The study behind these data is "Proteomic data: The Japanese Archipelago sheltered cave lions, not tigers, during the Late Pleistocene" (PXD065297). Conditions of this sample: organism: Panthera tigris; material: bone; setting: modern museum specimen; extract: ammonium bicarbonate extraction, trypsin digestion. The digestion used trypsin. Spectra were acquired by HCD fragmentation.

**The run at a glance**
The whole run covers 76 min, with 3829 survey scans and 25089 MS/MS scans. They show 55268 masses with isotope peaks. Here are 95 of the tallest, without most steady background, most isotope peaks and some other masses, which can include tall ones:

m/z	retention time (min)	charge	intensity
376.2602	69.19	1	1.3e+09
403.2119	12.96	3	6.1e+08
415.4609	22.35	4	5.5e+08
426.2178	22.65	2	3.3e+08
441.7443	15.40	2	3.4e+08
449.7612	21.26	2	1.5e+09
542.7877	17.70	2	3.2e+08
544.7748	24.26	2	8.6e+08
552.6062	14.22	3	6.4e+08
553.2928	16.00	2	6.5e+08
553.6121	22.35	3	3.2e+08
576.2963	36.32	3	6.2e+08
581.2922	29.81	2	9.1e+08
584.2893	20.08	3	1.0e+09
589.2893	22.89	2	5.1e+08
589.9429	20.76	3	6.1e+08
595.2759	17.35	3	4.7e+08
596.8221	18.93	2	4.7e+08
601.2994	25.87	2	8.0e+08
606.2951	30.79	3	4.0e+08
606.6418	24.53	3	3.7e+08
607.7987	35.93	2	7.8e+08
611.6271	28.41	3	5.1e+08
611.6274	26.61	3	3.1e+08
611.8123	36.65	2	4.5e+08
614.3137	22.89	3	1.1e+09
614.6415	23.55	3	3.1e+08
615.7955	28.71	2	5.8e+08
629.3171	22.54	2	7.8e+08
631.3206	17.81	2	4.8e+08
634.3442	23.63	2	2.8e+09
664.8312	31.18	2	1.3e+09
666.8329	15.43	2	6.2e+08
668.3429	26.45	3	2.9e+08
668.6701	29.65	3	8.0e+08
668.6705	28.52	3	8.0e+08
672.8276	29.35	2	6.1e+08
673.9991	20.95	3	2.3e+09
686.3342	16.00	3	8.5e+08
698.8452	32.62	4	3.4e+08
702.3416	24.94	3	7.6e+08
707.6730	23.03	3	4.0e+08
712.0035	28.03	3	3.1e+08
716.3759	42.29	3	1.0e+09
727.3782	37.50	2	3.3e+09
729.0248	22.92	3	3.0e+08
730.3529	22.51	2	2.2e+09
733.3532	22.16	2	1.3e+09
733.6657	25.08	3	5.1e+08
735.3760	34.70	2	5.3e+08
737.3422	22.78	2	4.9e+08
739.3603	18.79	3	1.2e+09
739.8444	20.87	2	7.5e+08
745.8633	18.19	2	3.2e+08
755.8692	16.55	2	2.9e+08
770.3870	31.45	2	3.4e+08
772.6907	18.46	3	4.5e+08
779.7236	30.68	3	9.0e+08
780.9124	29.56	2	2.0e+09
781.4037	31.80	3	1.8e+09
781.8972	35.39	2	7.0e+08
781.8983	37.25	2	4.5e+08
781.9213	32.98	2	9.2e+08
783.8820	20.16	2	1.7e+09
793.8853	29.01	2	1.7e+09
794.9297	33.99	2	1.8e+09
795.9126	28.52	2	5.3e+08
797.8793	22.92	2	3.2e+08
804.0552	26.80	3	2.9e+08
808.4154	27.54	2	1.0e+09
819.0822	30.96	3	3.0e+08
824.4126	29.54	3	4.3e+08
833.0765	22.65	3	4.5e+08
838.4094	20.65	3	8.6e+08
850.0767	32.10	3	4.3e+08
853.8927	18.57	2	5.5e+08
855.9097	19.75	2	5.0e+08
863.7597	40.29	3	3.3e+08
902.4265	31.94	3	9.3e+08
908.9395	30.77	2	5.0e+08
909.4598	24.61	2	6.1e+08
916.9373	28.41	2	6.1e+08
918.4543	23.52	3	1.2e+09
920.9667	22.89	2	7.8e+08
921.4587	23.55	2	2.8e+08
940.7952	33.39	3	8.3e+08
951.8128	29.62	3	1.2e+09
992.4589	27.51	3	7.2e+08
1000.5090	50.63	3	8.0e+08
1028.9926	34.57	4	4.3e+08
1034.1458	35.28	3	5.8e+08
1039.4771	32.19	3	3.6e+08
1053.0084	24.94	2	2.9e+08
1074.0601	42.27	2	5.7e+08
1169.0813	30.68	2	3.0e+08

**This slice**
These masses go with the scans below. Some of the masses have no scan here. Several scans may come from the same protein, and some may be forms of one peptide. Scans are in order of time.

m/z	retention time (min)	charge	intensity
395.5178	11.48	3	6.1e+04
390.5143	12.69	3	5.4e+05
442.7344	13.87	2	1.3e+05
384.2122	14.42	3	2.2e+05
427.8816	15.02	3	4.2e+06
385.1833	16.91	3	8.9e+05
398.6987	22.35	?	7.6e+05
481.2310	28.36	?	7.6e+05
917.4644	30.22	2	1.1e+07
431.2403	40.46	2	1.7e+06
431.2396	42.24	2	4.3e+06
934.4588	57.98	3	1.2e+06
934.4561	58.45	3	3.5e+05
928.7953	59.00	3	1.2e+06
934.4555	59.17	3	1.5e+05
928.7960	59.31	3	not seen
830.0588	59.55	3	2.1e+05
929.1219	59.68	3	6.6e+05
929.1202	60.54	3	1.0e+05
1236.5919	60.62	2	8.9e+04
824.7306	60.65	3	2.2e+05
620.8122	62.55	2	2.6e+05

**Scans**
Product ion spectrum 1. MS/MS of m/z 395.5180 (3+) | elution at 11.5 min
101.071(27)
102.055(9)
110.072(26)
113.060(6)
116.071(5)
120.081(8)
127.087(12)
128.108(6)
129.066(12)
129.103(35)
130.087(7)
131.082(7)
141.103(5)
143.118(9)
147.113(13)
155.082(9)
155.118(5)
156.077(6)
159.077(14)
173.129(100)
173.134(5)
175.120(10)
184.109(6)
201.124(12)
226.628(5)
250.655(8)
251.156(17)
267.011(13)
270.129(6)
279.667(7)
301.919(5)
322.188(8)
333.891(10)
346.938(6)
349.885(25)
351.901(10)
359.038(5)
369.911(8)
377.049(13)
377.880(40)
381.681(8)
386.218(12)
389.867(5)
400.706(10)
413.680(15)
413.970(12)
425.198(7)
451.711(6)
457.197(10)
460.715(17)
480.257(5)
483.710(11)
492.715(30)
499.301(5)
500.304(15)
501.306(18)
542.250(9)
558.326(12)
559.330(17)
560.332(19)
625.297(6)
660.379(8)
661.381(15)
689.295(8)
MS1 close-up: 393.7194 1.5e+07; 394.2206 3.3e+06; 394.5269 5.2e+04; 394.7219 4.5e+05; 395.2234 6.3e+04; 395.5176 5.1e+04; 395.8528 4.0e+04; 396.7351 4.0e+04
Candidate: TVASHEEM(ox)HK (95%)
Labelled peaks:
147.113 → y1
689.295 → y5
413.680 → y6++
457.197 → y7++
492.715 → y8++
542.250 → y9++
201.124 → b2
625.297 → b6
129.103 → y1-H2O
130.087 → y1-NH3
381.681 → y6-CH4SO++
425.198 → y7-CH4SO++
460.715 → y8-CH4SO++
483.710 → y8-H2O++
173.129 → a2
102.055 → Imm-E
110.072 → Imm-H

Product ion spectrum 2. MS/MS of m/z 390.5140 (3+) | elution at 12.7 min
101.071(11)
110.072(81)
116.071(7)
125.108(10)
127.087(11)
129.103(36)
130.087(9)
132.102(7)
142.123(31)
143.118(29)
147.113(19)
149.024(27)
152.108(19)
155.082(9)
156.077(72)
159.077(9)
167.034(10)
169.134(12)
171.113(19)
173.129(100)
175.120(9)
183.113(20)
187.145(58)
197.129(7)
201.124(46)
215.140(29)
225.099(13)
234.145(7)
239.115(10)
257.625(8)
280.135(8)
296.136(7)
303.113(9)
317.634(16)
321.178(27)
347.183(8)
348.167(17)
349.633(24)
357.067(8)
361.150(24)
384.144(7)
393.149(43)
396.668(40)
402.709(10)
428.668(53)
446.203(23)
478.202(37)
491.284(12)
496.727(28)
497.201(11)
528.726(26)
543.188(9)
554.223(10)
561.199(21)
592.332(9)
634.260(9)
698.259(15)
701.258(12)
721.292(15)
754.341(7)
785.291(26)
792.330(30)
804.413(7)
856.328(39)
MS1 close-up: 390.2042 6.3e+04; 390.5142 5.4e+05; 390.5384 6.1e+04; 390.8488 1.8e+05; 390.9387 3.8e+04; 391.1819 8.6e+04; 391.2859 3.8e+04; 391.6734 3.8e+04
Candidate: LTVASHEEM(ox)H (99%)
Labelled peaks:
156.077 → y1
303.113 → y2
561.199 → y4
698.259 → y5
349.633 → y5++
785.291 → y6
393.149 → y6++
856.328 → y7
428.668 → y7++
478.202 → y8++
528.726 → y9++
215.140 → b2
239.115 → y2-CH4SO
497.201 → y4-CH4SO
543.188 → y4-H2O
634.260 → y5-CH4SO
317.634 → y5-CH4SO++
721.292 → y6-CH4SO
361.150 → y6-CH4SO++
384.144 → y6-H2O++
792.330 → y7-CH4SO
396.668 → y7-CH4SO++
446.203 → y8-CH4SO++
496.727 → y9-CH4SO++
197.129 → b2-H2O
187.145 → a2
143.118 → VA-CO internal
159.077 → AS internal
171.113 → VA internal
173.129 → TV-CO internal
183.113 → TV-H2O internal
201.124 → TV internal
225.099 → SH internal
296.136 → ASH internal
110.072 → Imm-H

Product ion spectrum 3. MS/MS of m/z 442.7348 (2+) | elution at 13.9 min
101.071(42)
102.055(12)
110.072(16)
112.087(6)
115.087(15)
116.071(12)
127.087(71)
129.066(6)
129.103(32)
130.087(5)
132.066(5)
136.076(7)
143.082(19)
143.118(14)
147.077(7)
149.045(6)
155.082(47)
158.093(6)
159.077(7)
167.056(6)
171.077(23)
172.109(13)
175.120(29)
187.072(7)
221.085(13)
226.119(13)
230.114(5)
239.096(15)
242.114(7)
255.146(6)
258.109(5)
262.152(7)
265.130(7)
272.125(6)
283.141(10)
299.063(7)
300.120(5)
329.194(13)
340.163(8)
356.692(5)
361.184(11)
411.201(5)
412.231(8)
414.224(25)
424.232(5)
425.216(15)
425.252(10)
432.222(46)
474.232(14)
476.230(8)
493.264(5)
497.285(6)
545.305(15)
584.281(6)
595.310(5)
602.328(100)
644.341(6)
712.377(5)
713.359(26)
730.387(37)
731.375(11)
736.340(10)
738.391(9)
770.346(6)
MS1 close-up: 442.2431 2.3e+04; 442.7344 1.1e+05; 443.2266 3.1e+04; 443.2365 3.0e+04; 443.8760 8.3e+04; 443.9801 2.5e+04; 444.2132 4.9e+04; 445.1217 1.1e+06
Candidate: GPQGFPGPK (98%)
Labelled peaks:
545.305 → y5
602.328 → y6
730.387 → y7
414.224 → y8++
155.082 → b2
283.141 → b3
340.163 → b4
584.281 → b6
129.103 → y1-H2O
130.087 → y1-NH3
713.359 → y7-NH3
265.130 → b3-H2O
127.087 → a2
255.146 → a3
101.071 → Imm-Q

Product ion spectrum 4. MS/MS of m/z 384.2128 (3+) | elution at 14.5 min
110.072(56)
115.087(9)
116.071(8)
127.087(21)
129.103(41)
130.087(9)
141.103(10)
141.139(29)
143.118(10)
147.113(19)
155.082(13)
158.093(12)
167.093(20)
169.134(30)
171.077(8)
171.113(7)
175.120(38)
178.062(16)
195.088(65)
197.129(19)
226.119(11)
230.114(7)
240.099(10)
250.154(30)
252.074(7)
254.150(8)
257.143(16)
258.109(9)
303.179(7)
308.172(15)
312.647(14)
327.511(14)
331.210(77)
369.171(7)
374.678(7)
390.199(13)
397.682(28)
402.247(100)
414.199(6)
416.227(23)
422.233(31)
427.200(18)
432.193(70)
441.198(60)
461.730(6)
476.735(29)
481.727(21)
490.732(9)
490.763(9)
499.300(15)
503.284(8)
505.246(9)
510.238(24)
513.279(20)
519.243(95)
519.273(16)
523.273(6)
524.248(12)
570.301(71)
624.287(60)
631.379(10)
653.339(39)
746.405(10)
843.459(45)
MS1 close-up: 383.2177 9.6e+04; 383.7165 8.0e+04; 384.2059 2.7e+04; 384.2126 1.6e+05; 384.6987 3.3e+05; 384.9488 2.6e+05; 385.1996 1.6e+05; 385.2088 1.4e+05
Candidate: LGHPDKLNQ(deam)K (90%) or LGHPDKLN(deam)QK (10%)
The fragments leave the site open.
Labelled peaks (top candidate):
147.113 → y1
390.199 → y3
503.284 → y4
631.379 → y5
746.405 → y6
843.459 → y7
422.233 → y7++
490.763 → y8++
327.511 → y8+++
519.273 → y9++
171.113 → b2
308.172 → b3
129.103 → y1-H2O
130.087 → y1-NH3
143.118 → a2
110.072 → Imm-H

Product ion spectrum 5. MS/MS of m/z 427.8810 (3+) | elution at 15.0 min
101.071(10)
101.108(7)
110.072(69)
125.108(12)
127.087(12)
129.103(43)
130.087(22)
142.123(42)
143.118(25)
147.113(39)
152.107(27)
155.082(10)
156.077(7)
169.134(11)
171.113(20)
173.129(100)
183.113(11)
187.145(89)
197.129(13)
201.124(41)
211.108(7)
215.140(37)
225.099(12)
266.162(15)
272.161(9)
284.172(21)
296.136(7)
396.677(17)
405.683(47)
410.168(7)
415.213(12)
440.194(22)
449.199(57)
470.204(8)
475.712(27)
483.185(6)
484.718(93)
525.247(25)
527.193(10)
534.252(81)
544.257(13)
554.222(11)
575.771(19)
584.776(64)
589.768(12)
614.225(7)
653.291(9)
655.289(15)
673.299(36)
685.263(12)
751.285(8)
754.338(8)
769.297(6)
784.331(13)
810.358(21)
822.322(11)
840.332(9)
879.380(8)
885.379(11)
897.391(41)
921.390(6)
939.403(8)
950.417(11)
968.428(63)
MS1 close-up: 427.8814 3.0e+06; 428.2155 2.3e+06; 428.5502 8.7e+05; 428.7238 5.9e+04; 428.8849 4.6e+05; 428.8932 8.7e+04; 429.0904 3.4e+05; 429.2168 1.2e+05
Against scan 2, this peptide measures about 112.10 Da heavier. Recurring here: scan 2's b2. Shifted by that mass, divided by the ion's charge: that scan's y2 to 415.213 (y3 here), y4 to 673.299 (y5 here), y5 to 810.358 (y6 here), y5++ to 405.683 (y6++ here), y6 to 897.391 (y7 here).
Candidate: LTVASHEEMHK (99%)
Labelled peaks:
147.113 → y1
284.172 → y2
415.213 → y3
544.257 → y4
673.299 → y5
810.358 → y6
405.683 → y6++
897.391 → y7
449.199 → y7++
968.428 → y8
484.718 → y8++
534.252 → y9++
584.776 → y10++
215.140 → b2
129.103 → y1-H2O
130.087 → y1-NH3
266.162 → y2-H2O
655.289 → y5-H2O
396.677 → y6-H2O++
879.380 → y7-H2O
440.194 → y7-H2O++
950.417 → y8-H2O
475.712 → y8-H2O++
525.247 → y9-H2O++
575.771 → y10-H2O++
197.129 → b2-H2O
187.145 → a2
143.118 → VA-CO internal
171.113 → VA internal
173.129 → TV-CO internal
183.113 → TV-H2O internal
201.124 → TV internal
225.099 → SH internal
272.161 → TVA internal
296.136 → ASH internal
483.185 → SHEE internal
527.193 → HEEM internal
101.108 → Imm-K
110.072 → Imm-H

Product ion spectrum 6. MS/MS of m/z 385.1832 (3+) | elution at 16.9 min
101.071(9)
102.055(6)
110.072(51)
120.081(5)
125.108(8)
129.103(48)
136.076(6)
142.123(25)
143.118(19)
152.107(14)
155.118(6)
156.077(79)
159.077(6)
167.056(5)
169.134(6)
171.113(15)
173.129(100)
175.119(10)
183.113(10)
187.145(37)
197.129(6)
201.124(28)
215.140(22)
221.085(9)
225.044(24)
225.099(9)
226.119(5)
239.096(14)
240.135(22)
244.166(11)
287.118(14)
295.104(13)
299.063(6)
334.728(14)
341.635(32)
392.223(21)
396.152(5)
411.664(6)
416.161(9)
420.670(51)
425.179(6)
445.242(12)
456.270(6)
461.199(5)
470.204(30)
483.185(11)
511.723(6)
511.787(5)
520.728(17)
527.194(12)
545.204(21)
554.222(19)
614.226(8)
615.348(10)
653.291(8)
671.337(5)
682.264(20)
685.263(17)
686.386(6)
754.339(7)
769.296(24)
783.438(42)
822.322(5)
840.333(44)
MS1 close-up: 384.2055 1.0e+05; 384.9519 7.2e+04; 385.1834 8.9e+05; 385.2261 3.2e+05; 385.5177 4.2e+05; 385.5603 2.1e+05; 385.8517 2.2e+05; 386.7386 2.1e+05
Compared with scan 2, the neutral mass is about 15.99 Da lighter. Shared peaks include scan 2's b2 and y1. Moved by the same mass, divided by the ion's charge: that scan's y2 to 287.118, y4 to 545.204, y5 to 682.264, y5++ to 341.635, y6 to 769.296.
Candidate: LTVASHEEMH (99%)
Labelled peaks:
156.077 → y1
287.118 → y2
416.161 → y3
545.204 → y4
682.264 → y5
341.635 → y5++
769.296 → y6
840.333 → y7
420.670 → y7++
470.204 → y8++
520.728 → y9++
215.140 → b2
527.194 → y4-H2O
822.322 → y7-H2O
411.664 → y7-H2O++
461.199 → y8-H2O++
511.723 → y9-H2O++
197.129 → b2-H2O
187.145 → a2
143.118 → VA-CO internal
159.077 → AS internal
171.113 → VA internal
173.129 → TV-CO internal
183.113 → TV-H2O internal
201.124 → TV internal
225.099 → SH internal
396.152 → HEE internal
425.179 → ASHE internal
483.185 → SHEE internal
102.055 → Imm-E
110.072 → Imm-H

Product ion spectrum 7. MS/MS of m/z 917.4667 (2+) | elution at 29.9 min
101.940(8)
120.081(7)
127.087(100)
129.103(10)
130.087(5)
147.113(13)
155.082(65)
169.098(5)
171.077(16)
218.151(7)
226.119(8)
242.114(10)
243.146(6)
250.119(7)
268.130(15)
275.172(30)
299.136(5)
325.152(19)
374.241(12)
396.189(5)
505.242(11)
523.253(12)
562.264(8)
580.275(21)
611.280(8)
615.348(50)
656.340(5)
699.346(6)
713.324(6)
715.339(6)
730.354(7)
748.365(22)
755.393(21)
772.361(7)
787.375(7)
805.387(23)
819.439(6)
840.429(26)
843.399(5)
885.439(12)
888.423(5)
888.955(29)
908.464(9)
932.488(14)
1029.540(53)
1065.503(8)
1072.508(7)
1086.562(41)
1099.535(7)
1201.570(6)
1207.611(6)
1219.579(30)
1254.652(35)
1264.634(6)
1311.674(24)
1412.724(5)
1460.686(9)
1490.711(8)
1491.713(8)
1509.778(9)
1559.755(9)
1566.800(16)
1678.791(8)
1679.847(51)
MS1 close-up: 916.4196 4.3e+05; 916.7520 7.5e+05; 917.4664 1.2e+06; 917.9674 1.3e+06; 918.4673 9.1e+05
Candidate: GPP(ox)GPPGPMGLRGVGDTGAK (40%)
Labelled peaks:
147.113 → y1
218.151 → y2
275.172 → y3
1412.724 → y15
1509.778 → y16
755.393 → y16++
1566.800 → y17
1679.847 → y18
840.429 → y18++
888.955 → y19++
155.082 → b2
268.130 → b3
325.152 → b4
1559.755 → b17
129.103 → y1-H2O
130.087 → y1-NH3
250.119 → b3-H2O
127.087 → a2
908.464 → precursor-H2O++
171.077 → P(ox)G internal

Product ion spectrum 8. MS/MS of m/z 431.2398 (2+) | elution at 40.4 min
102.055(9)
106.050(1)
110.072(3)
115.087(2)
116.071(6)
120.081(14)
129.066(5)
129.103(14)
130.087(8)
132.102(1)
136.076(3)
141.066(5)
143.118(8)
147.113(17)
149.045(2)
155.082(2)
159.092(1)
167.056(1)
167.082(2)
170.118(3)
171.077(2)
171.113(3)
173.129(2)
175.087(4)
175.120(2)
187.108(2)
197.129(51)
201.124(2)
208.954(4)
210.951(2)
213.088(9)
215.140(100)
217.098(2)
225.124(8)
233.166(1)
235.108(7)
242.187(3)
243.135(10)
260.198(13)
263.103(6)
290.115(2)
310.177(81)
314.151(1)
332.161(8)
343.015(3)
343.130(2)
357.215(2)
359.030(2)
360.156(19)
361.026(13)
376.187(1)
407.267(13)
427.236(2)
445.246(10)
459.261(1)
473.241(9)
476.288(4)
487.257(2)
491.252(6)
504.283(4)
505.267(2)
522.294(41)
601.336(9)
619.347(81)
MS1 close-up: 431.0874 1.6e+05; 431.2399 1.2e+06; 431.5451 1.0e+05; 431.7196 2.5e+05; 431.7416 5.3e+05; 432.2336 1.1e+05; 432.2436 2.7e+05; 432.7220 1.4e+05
Candidate: ELPN(deam)FLK (99%)
Labelled peaks:
147.113 → y1
260.198 → y2
407.267 → y3
522.294 → y4
619.347 → y5
310.177 → y5++
243.135 → b2
129.103 → y1-H2O
130.087 → y1-NH3
242.187 → y2-H2O
504.283 → y4-H2O
505.267 → y4-NH3
225.124 → b2-H2O
102.055 → a1
215.140 → a2
213.088 → PN(deam) internal
235.108 → N(deam)F-CO internal
263.103 → N(deam)F internal
360.156 → PN(deam)F internal
376.187 → N(deam)FL internal
473.241 → LPN(deam)F internal
120.081 → Imm-F

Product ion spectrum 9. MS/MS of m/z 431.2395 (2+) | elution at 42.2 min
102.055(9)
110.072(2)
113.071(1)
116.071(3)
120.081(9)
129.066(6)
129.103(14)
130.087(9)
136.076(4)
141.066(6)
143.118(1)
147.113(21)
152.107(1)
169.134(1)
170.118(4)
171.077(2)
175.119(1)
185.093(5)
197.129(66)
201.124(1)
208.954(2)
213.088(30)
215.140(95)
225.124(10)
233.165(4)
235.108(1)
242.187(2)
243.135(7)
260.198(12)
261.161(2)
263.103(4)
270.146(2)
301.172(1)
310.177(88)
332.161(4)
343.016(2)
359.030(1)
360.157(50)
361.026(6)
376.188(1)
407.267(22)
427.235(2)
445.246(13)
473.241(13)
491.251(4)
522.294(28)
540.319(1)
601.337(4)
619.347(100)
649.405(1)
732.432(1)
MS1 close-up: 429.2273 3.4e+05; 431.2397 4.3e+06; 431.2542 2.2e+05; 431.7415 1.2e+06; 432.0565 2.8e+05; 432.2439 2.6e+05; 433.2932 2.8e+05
The same precursor as scan 8, but 2 min later. The peaks in common include scan 8's b2, y1, y2, y3, y4, y5 and y5++.
Candidate: ELPN(deam)FLK (99%)
Labelled peaks:
147.113 → y1
260.198 → y2
407.267 → y3
522.294 → y4
619.347 → y5
310.177 → y5++
732.432 → y6
243.135 → b2
129.103 → y1-H2O
130.087 → y1-NH3
242.187 → y2-H2O
225.124 → b2-H2O
102.055 → a1
215.140 → a2
185.093 → PN(deam)-CO internal
213.088 → PN(deam) internal
233.165 → FL-CO internal
235.108 → N(deam)F-CO internal
261.161 → FL internal
263.103 → N(deam)F internal
360.157 → PN(deam)F internal
376.188 → N(deam)FL internal
473.241 → LPN(deam)F internal
120.081 → Imm-F

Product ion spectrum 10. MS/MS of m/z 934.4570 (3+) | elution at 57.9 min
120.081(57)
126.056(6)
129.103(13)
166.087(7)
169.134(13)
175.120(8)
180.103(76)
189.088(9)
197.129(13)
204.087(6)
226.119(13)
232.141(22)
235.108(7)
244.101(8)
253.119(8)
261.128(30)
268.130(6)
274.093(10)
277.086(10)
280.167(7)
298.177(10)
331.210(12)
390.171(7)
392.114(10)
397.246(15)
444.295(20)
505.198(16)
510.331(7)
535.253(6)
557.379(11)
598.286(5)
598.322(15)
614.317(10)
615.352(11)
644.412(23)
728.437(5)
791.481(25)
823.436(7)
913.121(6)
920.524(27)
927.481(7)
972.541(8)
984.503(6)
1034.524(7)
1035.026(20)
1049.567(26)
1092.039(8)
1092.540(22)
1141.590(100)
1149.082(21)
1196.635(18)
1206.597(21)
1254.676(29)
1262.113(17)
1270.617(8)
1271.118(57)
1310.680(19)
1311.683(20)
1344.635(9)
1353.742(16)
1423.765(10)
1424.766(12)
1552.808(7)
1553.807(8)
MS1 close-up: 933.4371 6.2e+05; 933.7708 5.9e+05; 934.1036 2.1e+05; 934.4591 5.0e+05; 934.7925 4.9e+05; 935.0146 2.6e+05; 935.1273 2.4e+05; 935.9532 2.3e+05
Candidate: IM(ox)EDLDTN(deam)GDKELNFEEFSILVGR (65%) or IM(ox)EDLDTNGDKELNFEEFSILVGR at M+1 (20%)
The extra dalton could be deamidation or an isotope peak.
Labelled peaks (top candidate):
175.120 → y1
232.141 → y2
331.210 → y3
444.295 → y4
557.379 → y5
644.412 → y6
791.481 → y7
920.524 → y8
1049.567 → y9
1196.635 → y10
1310.680 → y11
1423.765 → y12
1552.808 → y13
1035.026 → y18++
1092.540 → y19++
1149.082 → y20++
1206.597 → y21++
1271.118 → y22++
1344.635 → y23++
261.128 → b2
390.171 → b3
505.198 → b4
1262.113 → y22-H2O++
197.129 → b2-CH4SO
913.121 → precursor-CH4SO+++
235.108 → FS internal
277.086 → M(ox)E internal
392.114 → M(ox)ED internal
120.081 → Imm-F
1311.683 → y11 isotope
1424.766 → y12 isotope
1553.807 → y13 isotope

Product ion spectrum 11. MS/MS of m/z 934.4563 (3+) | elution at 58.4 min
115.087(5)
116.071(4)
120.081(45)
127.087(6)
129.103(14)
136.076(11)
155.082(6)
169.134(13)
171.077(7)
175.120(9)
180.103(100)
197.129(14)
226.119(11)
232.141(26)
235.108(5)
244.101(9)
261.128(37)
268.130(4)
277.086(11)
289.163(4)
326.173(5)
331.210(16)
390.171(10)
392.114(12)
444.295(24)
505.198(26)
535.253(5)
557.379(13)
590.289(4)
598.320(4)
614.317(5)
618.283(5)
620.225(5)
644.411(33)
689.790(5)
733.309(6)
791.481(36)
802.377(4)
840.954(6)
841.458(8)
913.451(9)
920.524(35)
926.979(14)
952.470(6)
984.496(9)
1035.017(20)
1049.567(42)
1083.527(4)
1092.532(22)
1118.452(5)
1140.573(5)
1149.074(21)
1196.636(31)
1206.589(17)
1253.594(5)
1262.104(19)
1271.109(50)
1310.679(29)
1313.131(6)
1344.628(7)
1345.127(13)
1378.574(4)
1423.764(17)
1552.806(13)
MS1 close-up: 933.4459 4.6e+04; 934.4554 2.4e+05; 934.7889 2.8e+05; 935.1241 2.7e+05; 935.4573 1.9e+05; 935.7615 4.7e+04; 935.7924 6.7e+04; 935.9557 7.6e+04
Candidate: IM(ox)EDLDTN(deam)GDKELNFEEFSILVGR (90%)
Labelled peaks:
175.120 → y1
232.141 → y2
331.210 → y3
444.295 → y4
557.379 → y5
644.411 → y6
791.481 → y7
920.524 → y8
1049.567 → y9
1196.636 → y10
1310.679 → y11
1423.764 → y12
1552.806 → y13
840.954 → y14++
926.979 → y16++
984.496 → y17++
1035.017 → y18++
1092.532 → y19++
1149.074 → y20++
1206.589 → y21++
1271.109 → y22++
1344.628 → y23++
261.128 → b2
390.171 → b3
505.198 → b4
618.283 → b5
733.309 → b6
1378.574 → b12
689.790 → b12++
1083.527 → y19-H2O++
1262.104 → y22-H2O++
197.129 → b2-CH4SO
326.173 → b3-CH4SO
590.289 → a5
235.108 → FS internal
277.086 → M(ox)E internal
392.114 → M(ox)ED internal
120.081 → Imm-F
841.458 → y14++ isotope
1345.127 → y23++ isotope

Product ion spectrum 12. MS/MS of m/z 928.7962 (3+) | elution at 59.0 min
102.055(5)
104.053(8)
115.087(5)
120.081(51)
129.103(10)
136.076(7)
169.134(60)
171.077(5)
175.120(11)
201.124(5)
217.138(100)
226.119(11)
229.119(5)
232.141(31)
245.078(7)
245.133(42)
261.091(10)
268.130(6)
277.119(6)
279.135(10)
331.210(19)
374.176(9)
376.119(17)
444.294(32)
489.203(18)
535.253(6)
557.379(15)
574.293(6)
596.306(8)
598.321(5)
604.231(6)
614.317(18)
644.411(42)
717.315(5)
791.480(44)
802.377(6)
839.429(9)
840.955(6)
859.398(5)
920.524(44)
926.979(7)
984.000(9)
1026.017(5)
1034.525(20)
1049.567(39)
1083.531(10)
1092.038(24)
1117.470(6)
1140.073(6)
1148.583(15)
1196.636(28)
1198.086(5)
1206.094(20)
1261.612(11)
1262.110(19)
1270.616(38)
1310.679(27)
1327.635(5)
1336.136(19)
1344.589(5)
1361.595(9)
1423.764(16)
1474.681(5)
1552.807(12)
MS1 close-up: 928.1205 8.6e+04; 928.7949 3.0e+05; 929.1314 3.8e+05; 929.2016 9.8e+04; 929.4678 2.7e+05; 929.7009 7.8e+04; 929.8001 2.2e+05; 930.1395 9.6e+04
Relative to scan 11, this peptide measures about 16.98 Da lighter. Recurring here: scan 11's y8, y9, y10, y11, y12, y13, y14++ and y16++. Moved by the same mass, divided by the ion's charge: scan 11's b12 to 1361.595, y23++ to 1336.136.
Candidate: IMEDLDTNGDKELNFEEFSILVGR (90%)
Labelled peaks:
175.120 → y1
232.141 → y2
331.210 → y3
444.294 → y4
557.379 → y5
644.411 → y6
791.480 → y7
920.524 → y8
1049.567 → y9
1196.636 → y10
1310.679 → y11
1423.764 → y12
1552.807 → y13
840.955 → y14++
926.979 → y16++
984.000 → y17++
1034.525 → y18++
1092.038 → y19++
1148.583 → y20++
1206.094 → y21++
1270.616 → y22++
1336.136 → y23++
245.133 → b2
374.176 → b3
489.203 → b4
717.315 → b6
1361.595 → b12
1474.681 → b13
1026.017 → y18-NH3++
1083.531 → y19-NH3++
1140.073 → y20-NH3++
1261.612 → y22-H2O++
1262.110 → y22-NH3++
1327.635 → y23-NH3++
859.398 → b15-H2O++
217.138 → a2
201.124 → SI internal
229.119 → DL internal
245.078 → ED internal
261.091 → ME internal
277.119 → FE internal
376.119 → MED internal
102.055 → Imm-E
104.053 → Imm-M
120.081 → Imm-F

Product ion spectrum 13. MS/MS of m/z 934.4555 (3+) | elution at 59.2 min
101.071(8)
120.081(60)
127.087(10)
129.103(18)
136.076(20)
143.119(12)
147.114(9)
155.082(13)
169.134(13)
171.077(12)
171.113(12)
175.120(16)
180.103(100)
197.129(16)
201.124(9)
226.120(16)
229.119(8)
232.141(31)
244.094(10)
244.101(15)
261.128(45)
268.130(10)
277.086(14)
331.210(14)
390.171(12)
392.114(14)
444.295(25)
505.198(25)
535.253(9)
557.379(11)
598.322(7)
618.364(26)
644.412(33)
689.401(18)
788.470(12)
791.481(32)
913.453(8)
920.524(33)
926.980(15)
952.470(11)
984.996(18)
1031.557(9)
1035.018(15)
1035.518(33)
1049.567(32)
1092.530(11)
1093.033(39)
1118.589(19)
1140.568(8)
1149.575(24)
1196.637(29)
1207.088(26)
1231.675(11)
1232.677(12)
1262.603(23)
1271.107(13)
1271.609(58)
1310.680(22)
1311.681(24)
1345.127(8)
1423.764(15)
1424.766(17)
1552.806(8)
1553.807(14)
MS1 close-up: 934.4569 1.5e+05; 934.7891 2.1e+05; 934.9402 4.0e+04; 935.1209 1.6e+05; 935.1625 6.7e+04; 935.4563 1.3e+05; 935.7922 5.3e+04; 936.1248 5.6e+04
Same precursor as scan 11. The peaks in common include that scan's y10, y11, y12, y13, y16++, y18++, y19++ and y22++.
Candidate: IM(ox)EDLDTN(deam)GDKELNFEEFSILVGR (90%)
Labelled peaks:
175.120 → y1
232.141 → y2
331.210 → y3
444.295 → y4
557.379 → y5
644.412 → y6
791.481 → y7
920.524 → y8
1049.567 → y9
1196.637 → y10
1310.680 → y11
1423.764 → y12
1552.806 → y13
926.980 → y16++
1035.018 → y18++
1092.530 → y19++
1271.107 → y22++
261.128 → b2
390.171 → b3
505.198 → b4
1031.557 → y9-H2O
1140.568 → y20-NH3++
1262.603 → y22-NH3++
197.129 → b2-CH4SO
201.124 → SI internal
229.119 → DL internal
277.086 → M(ox)E internal
392.114 → M(ox)ED internal
120.081 → Imm-F
1035.518 → y18++ isotope
1311.681 → y11 isotope
1424.766 → y12 isotope
1553.807 → y13 isotope

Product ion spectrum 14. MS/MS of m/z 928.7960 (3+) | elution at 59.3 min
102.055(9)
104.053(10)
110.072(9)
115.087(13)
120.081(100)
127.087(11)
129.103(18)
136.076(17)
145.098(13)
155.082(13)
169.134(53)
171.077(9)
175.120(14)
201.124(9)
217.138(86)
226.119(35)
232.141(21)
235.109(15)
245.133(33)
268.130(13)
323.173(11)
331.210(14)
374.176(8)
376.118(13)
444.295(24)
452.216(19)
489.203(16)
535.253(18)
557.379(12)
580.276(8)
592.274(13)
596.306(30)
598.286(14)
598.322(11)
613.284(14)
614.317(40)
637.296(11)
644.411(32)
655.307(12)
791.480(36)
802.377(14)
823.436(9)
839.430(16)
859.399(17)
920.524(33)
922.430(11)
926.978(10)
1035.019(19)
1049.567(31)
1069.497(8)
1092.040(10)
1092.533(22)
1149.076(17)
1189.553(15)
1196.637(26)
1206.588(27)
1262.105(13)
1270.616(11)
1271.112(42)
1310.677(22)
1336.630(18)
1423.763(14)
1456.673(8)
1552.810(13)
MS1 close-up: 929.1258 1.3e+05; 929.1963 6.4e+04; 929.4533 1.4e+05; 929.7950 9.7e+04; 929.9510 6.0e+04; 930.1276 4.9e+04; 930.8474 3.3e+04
Same precursor as scan 12 and at about the same time. Recurring here: scan 12's y9, y10, y11, y12, y13, y16++, y19++ and y22++.
Candidate: IMEDLDTNGDKELNFEEFSILVGR (90%)
Labelled peaks:
175.120 → y1
232.141 → y2
331.210 → y3
444.295 → y4
557.379 → y5
644.411 → y6
791.480 → y7
920.524 → y8
1049.567 → y9
1196.637 → y10
1310.677 → y11
1423.763 → y12
1552.810 → y13
926.978 → y16++
1092.040 → y19++
1270.616 → y22++
245.133 → b2
374.176 → b3
489.203 → b4
1262.105 → y22-NH3++
1456.673 → b13-H2O
859.399 → b15-H2O++
217.138 → a2
201.124 → SI internal
235.109 → FS internal
376.118 → MED internal
102.055 → Imm-E
104.053 → Imm-M
120.081 → Imm-F
1092.533 → y19++ isotope

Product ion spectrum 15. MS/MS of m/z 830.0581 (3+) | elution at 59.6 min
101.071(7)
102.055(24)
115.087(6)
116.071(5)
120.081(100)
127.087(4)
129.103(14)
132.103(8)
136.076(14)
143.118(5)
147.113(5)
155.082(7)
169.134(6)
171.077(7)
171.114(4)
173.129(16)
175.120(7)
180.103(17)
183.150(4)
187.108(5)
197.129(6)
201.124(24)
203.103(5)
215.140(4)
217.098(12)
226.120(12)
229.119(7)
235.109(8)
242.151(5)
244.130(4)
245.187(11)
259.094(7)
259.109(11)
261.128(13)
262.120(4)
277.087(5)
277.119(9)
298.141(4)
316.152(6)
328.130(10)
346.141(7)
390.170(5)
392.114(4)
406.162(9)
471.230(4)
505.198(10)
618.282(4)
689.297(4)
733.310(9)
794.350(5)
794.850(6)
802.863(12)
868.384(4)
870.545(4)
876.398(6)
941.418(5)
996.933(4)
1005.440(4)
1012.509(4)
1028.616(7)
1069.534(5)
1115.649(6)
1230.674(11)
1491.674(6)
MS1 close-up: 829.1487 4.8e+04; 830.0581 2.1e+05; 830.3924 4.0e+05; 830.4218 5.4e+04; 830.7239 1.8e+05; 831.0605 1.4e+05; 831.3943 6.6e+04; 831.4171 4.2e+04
Against scan 13, this peptide measures about 313.19 Da lighter. Recurring here: scan 13's b2, b3 and b4.
Candidate: IM(ox)EDLDTNGDKELNFEEFSIL (99%)
Labelled peaks:
132.103 → y1
245.187 → y2
261.128 → b2
390.170 → b3
505.198 → b4
618.282 → b5
733.310 → b6
689.297 → b12++
802.863 → b14++
876.398 → b15++
1005.440 → b17++
197.129 → b2-CH4SO
794.350 → b14-NH3++
996.933 → b17-NH3++
392.114 → M(ox)ED internal
406.162 → FEE internal
102.055 → Imm-E
120.081 → Imm-F
794.850 → b14-NH3++ isotope

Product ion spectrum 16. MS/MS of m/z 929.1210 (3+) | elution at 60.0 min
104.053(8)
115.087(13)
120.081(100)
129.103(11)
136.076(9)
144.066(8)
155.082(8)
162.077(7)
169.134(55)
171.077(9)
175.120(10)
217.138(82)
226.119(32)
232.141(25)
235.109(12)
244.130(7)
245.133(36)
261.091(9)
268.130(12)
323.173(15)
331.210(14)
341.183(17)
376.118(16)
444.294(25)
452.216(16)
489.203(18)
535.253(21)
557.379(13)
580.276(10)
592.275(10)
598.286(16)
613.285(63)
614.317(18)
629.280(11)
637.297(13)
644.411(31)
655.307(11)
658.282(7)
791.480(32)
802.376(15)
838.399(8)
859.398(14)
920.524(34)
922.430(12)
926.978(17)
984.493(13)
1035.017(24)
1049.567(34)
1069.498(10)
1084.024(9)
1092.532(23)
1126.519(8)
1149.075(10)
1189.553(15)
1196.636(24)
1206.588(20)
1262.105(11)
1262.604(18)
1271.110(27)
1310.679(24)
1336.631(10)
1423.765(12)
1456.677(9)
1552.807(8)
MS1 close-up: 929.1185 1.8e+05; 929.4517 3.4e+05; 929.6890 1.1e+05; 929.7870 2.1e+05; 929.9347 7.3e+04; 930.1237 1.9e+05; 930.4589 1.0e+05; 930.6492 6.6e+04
Compared with scan 12, this peptide measures about 0.97 Da heavier. Recurring here: scan 12's y7, y8, y9, y10, y11, y12, y13 and y16++. Moved by the same mass, divided by the ion's charge: scan 12's y17++ to 984.493, y18++ to 1035.017, y19++ to 1092.532, y20++ to 1149.075, y21++ to 1206.588.
Candidate: IMEDLDTN(deam)GDKELNFEEFSILVGR (99%)
Labelled peaks:
175.120 → y1
232.141 → y2
331.210 → y3
444.294 → y4
557.379 → y5
644.411 → y6
791.480 → y7
920.524 → y8
1049.567 → y9
1196.636 → y10
1310.679 → y11
1423.765 → y12
1552.807 → y13
926.978 → y16++
984.493 → y17++
1035.017 → y18++
1092.532 → y19++
1149.075 → y20++
1206.588 → y21++
1271.110 → y22++
1336.631 → y23++
245.133 → b2
489.203 → b4
1084.024 → y19-NH3++
1262.105 → y22-H2O++
1262.604 → y22-NH3++
217.138 → a2
235.109 → FS internal
244.130 → DK internal
261.091 → ME internal
376.118 → MED internal
104.053 → Imm-M
120.081 → Imm-F

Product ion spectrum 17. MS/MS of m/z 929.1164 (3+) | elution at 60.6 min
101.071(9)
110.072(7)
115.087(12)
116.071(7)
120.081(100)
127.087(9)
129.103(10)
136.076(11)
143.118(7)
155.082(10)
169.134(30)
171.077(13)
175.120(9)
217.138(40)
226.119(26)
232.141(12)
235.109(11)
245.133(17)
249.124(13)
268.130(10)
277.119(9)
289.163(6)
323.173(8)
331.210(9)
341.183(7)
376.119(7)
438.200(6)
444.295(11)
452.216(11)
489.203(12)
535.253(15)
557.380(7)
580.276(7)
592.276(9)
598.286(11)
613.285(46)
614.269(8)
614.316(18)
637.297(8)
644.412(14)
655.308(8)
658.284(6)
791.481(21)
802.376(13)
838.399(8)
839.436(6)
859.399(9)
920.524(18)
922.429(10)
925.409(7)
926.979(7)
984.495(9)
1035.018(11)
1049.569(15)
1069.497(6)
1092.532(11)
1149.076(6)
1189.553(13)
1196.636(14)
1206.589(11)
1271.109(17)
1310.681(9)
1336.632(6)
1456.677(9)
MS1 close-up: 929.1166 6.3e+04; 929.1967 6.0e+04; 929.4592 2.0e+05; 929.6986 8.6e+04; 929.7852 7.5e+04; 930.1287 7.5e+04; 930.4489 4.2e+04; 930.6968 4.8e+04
The same precursor as scan 16. Recurring here: that scan's y16++, y17++, y18++, y19++, y20++, y21++, y22++ and y23++.
Candidate: IMEDLDTN(deam)GDKELNFEEFSILVGR (98%)
Labelled peaks:
175.120 → y1
232.141 → y2
331.210 → y3
444.295 → y4
557.380 → y5
644.412 → y6
791.481 → y7
920.524 → y8
1049.569 → y9
1196.636 → y10
1310.681 → y11
926.979 → y16++
984.495 → y17++
1035.018 → y18++
1092.532 → y19++
1149.076 → y20++
1206.589 → y21++
1271.109 → y22++
1336.632 → y23++
245.133 → b2
489.203 → b4
217.138 → a2
235.109 → FS internal
249.124 → FE-CO internal
277.119 → FE internal
376.119 → MED internal
120.081 → Imm-F

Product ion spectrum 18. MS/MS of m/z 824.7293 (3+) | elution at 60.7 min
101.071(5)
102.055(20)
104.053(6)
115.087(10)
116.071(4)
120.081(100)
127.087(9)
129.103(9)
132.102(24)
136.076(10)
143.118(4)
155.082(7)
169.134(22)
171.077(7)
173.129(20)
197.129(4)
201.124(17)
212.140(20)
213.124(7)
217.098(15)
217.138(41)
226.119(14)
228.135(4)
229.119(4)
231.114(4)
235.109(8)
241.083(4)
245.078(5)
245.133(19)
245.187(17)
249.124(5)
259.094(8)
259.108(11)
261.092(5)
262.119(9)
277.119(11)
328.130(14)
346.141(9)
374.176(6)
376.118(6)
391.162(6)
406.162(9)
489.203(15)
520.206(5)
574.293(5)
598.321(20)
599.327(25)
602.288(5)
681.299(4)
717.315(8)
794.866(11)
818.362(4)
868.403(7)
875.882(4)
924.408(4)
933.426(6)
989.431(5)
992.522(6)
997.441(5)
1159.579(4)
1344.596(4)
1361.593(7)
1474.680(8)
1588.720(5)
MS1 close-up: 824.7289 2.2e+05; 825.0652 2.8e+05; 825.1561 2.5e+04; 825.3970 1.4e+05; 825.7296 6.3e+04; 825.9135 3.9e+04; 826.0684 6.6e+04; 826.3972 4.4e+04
Relative to scan 15, this peptide measures about 15.99 Da lighter. Shared peaks include scan 15's y1 and y2. Shifted by that mass, divided by the ion's charge: that scan's b3 to 374.176, b4 to 489.203, b5 to 602.288, b6 to 717.315, b12++ to 681.299.
Candidate: IMEDLDTNGDKELNFEEFSIL (99%)
Labelled peaks:
132.102 → y1
245.187 → y2
245.133 → b2
374.176 → b3
489.203 → b4
602.288 → b5
717.315 → b6
818.362 → b7
989.431 → b9
1361.593 → b12
681.299 → b12++
1474.680 → b13
1588.720 → b14
794.866 → b14++
868.403 → b15++
997.441 → b17++
924.408 → b16-NH3++
217.138 → a2
574.293 → a5
173.129 → SI-CO internal
201.124 → SI internal
217.098 → FS-H2O internal
228.135 → LN internal
229.119 → DL internal
235.109 → FS internal
241.083 → EE-H2O internal
245.078 → ED internal
249.124 → FE-CO internal
259.094 → EE internal
259.108 → FE-H2O internal
261.092 → ME internal
262.119 → NF internal
277.119 → FE internal
376.118 → MED internal
391.162 → NFE internal
406.162 → FEE internal
520.206 → NFEE internal
102.055 → Imm-E
104.053 → Imm-M
120.081 → Imm-F

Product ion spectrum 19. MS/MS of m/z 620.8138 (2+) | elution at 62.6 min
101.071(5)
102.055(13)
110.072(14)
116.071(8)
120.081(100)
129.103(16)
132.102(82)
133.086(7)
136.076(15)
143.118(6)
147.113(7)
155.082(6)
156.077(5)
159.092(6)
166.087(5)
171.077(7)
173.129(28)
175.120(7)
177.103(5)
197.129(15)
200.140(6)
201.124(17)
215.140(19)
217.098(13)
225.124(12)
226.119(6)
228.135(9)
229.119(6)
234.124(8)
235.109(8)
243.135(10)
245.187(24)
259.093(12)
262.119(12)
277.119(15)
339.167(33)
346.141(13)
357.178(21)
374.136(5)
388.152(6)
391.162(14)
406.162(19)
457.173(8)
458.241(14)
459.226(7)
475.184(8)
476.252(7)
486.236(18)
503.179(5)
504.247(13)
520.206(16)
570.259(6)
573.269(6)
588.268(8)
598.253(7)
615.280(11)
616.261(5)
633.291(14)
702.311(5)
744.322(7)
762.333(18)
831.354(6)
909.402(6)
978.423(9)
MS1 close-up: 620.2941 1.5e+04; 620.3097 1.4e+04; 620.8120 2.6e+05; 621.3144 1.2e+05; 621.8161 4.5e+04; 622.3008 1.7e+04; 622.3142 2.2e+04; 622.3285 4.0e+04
Candidate: ELNFEEFSIL (99%)
Labelled peaks:
132.102 → y1
245.187 → y2
243.135 → b2
357.178 → b3
504.247 → b4
633.291 → b5
762.333 → b6
909.402 → b7
225.124 → b2-H2O
339.167 → b3-H2O
486.236 → b4-H2O
615.280 → b5-H2O
616.261 → b5-NH3
744.322 → b6-H2O
978.423 → b8-H2O
102.055 → a1
215.140 → a2
476.252 → a4
173.129 → SI-CO internal
200.140 → LN-CO internal
201.124 → SI internal
217.098 → FS-H2O internal
228.135 → LN internal
234.124 → NF-CO internal
235.109 → FS internal
259.093 → EE internal
262.119 → NF internal
277.119 → FE internal
388.152 → FEE-H2O internal
391.162 → NFE internal
406.162 → FEE internal
520.206 → NFEE internal
120.081 → Imm-F

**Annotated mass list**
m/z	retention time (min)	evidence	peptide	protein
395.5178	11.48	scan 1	TVASHEEM(ox)HK	S100A9
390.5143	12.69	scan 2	LTVASHEEM(ox)H	S100A9
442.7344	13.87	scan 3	GPQGFPGPK	COL28A1
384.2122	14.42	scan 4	LGHPDKLNQ(deam)K (site uncertain)	S100A9
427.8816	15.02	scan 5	LTVASHEEMHK	S100A9
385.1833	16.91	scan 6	LTVASHEEMH	S100A9
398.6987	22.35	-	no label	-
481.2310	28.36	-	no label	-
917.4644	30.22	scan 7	GPP(ox)GPPGPMGLRGVGDTGAK (only a guess)	COL28A1, if the peptide is right
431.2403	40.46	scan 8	ELPN(deam)FLK	S100A9
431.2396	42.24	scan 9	ELPN(deam)FLK	S100A9
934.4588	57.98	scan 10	IM(ox)EDLDTN(deam)GDKELNFEEFSILVGR (uncertain)	S100A9
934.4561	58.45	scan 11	IM(ox)EDLDTN(deam)GDKELNFEEFSILVGR	S100A9
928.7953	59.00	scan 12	IMEDLDTNGDKELNFEEFSILVGR	S100A9
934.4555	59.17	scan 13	IM(ox)EDLDTN(deam)GDKELNFEEFSILVGR	S100A9
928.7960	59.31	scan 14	IMEDLDTNGDKELNFEEFSILVGR	S100A9
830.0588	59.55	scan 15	IM(ox)EDLDTNGDKELNFEEFSIL	S100A9
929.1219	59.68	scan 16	IMEDLDTN(deam)GDKELNFEEFSILVGR	S100A9
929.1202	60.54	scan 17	IMEDLDTN(deam)GDKELNFEEFSILVGR	S100A9
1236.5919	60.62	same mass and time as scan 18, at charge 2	IMEDLDTNGDKELNFEEFSIL	S100A9
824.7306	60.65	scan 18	IMEDLDTNGDKELNFEEFSIL	S100A9
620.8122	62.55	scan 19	ELNFEEFSIL	S100A9

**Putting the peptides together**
- Scans 1, 2, 4, 5, 6, 8, 9, 10, 11, 12, 13, 14, 15, 16, 17, 18 and 19: 8 peptides of Protein S100 (S100A9, A0A8C9KRJ3, Panthera tigris). These scans cover residues 26-35, 44-50 and 62-96 of its 135 residues.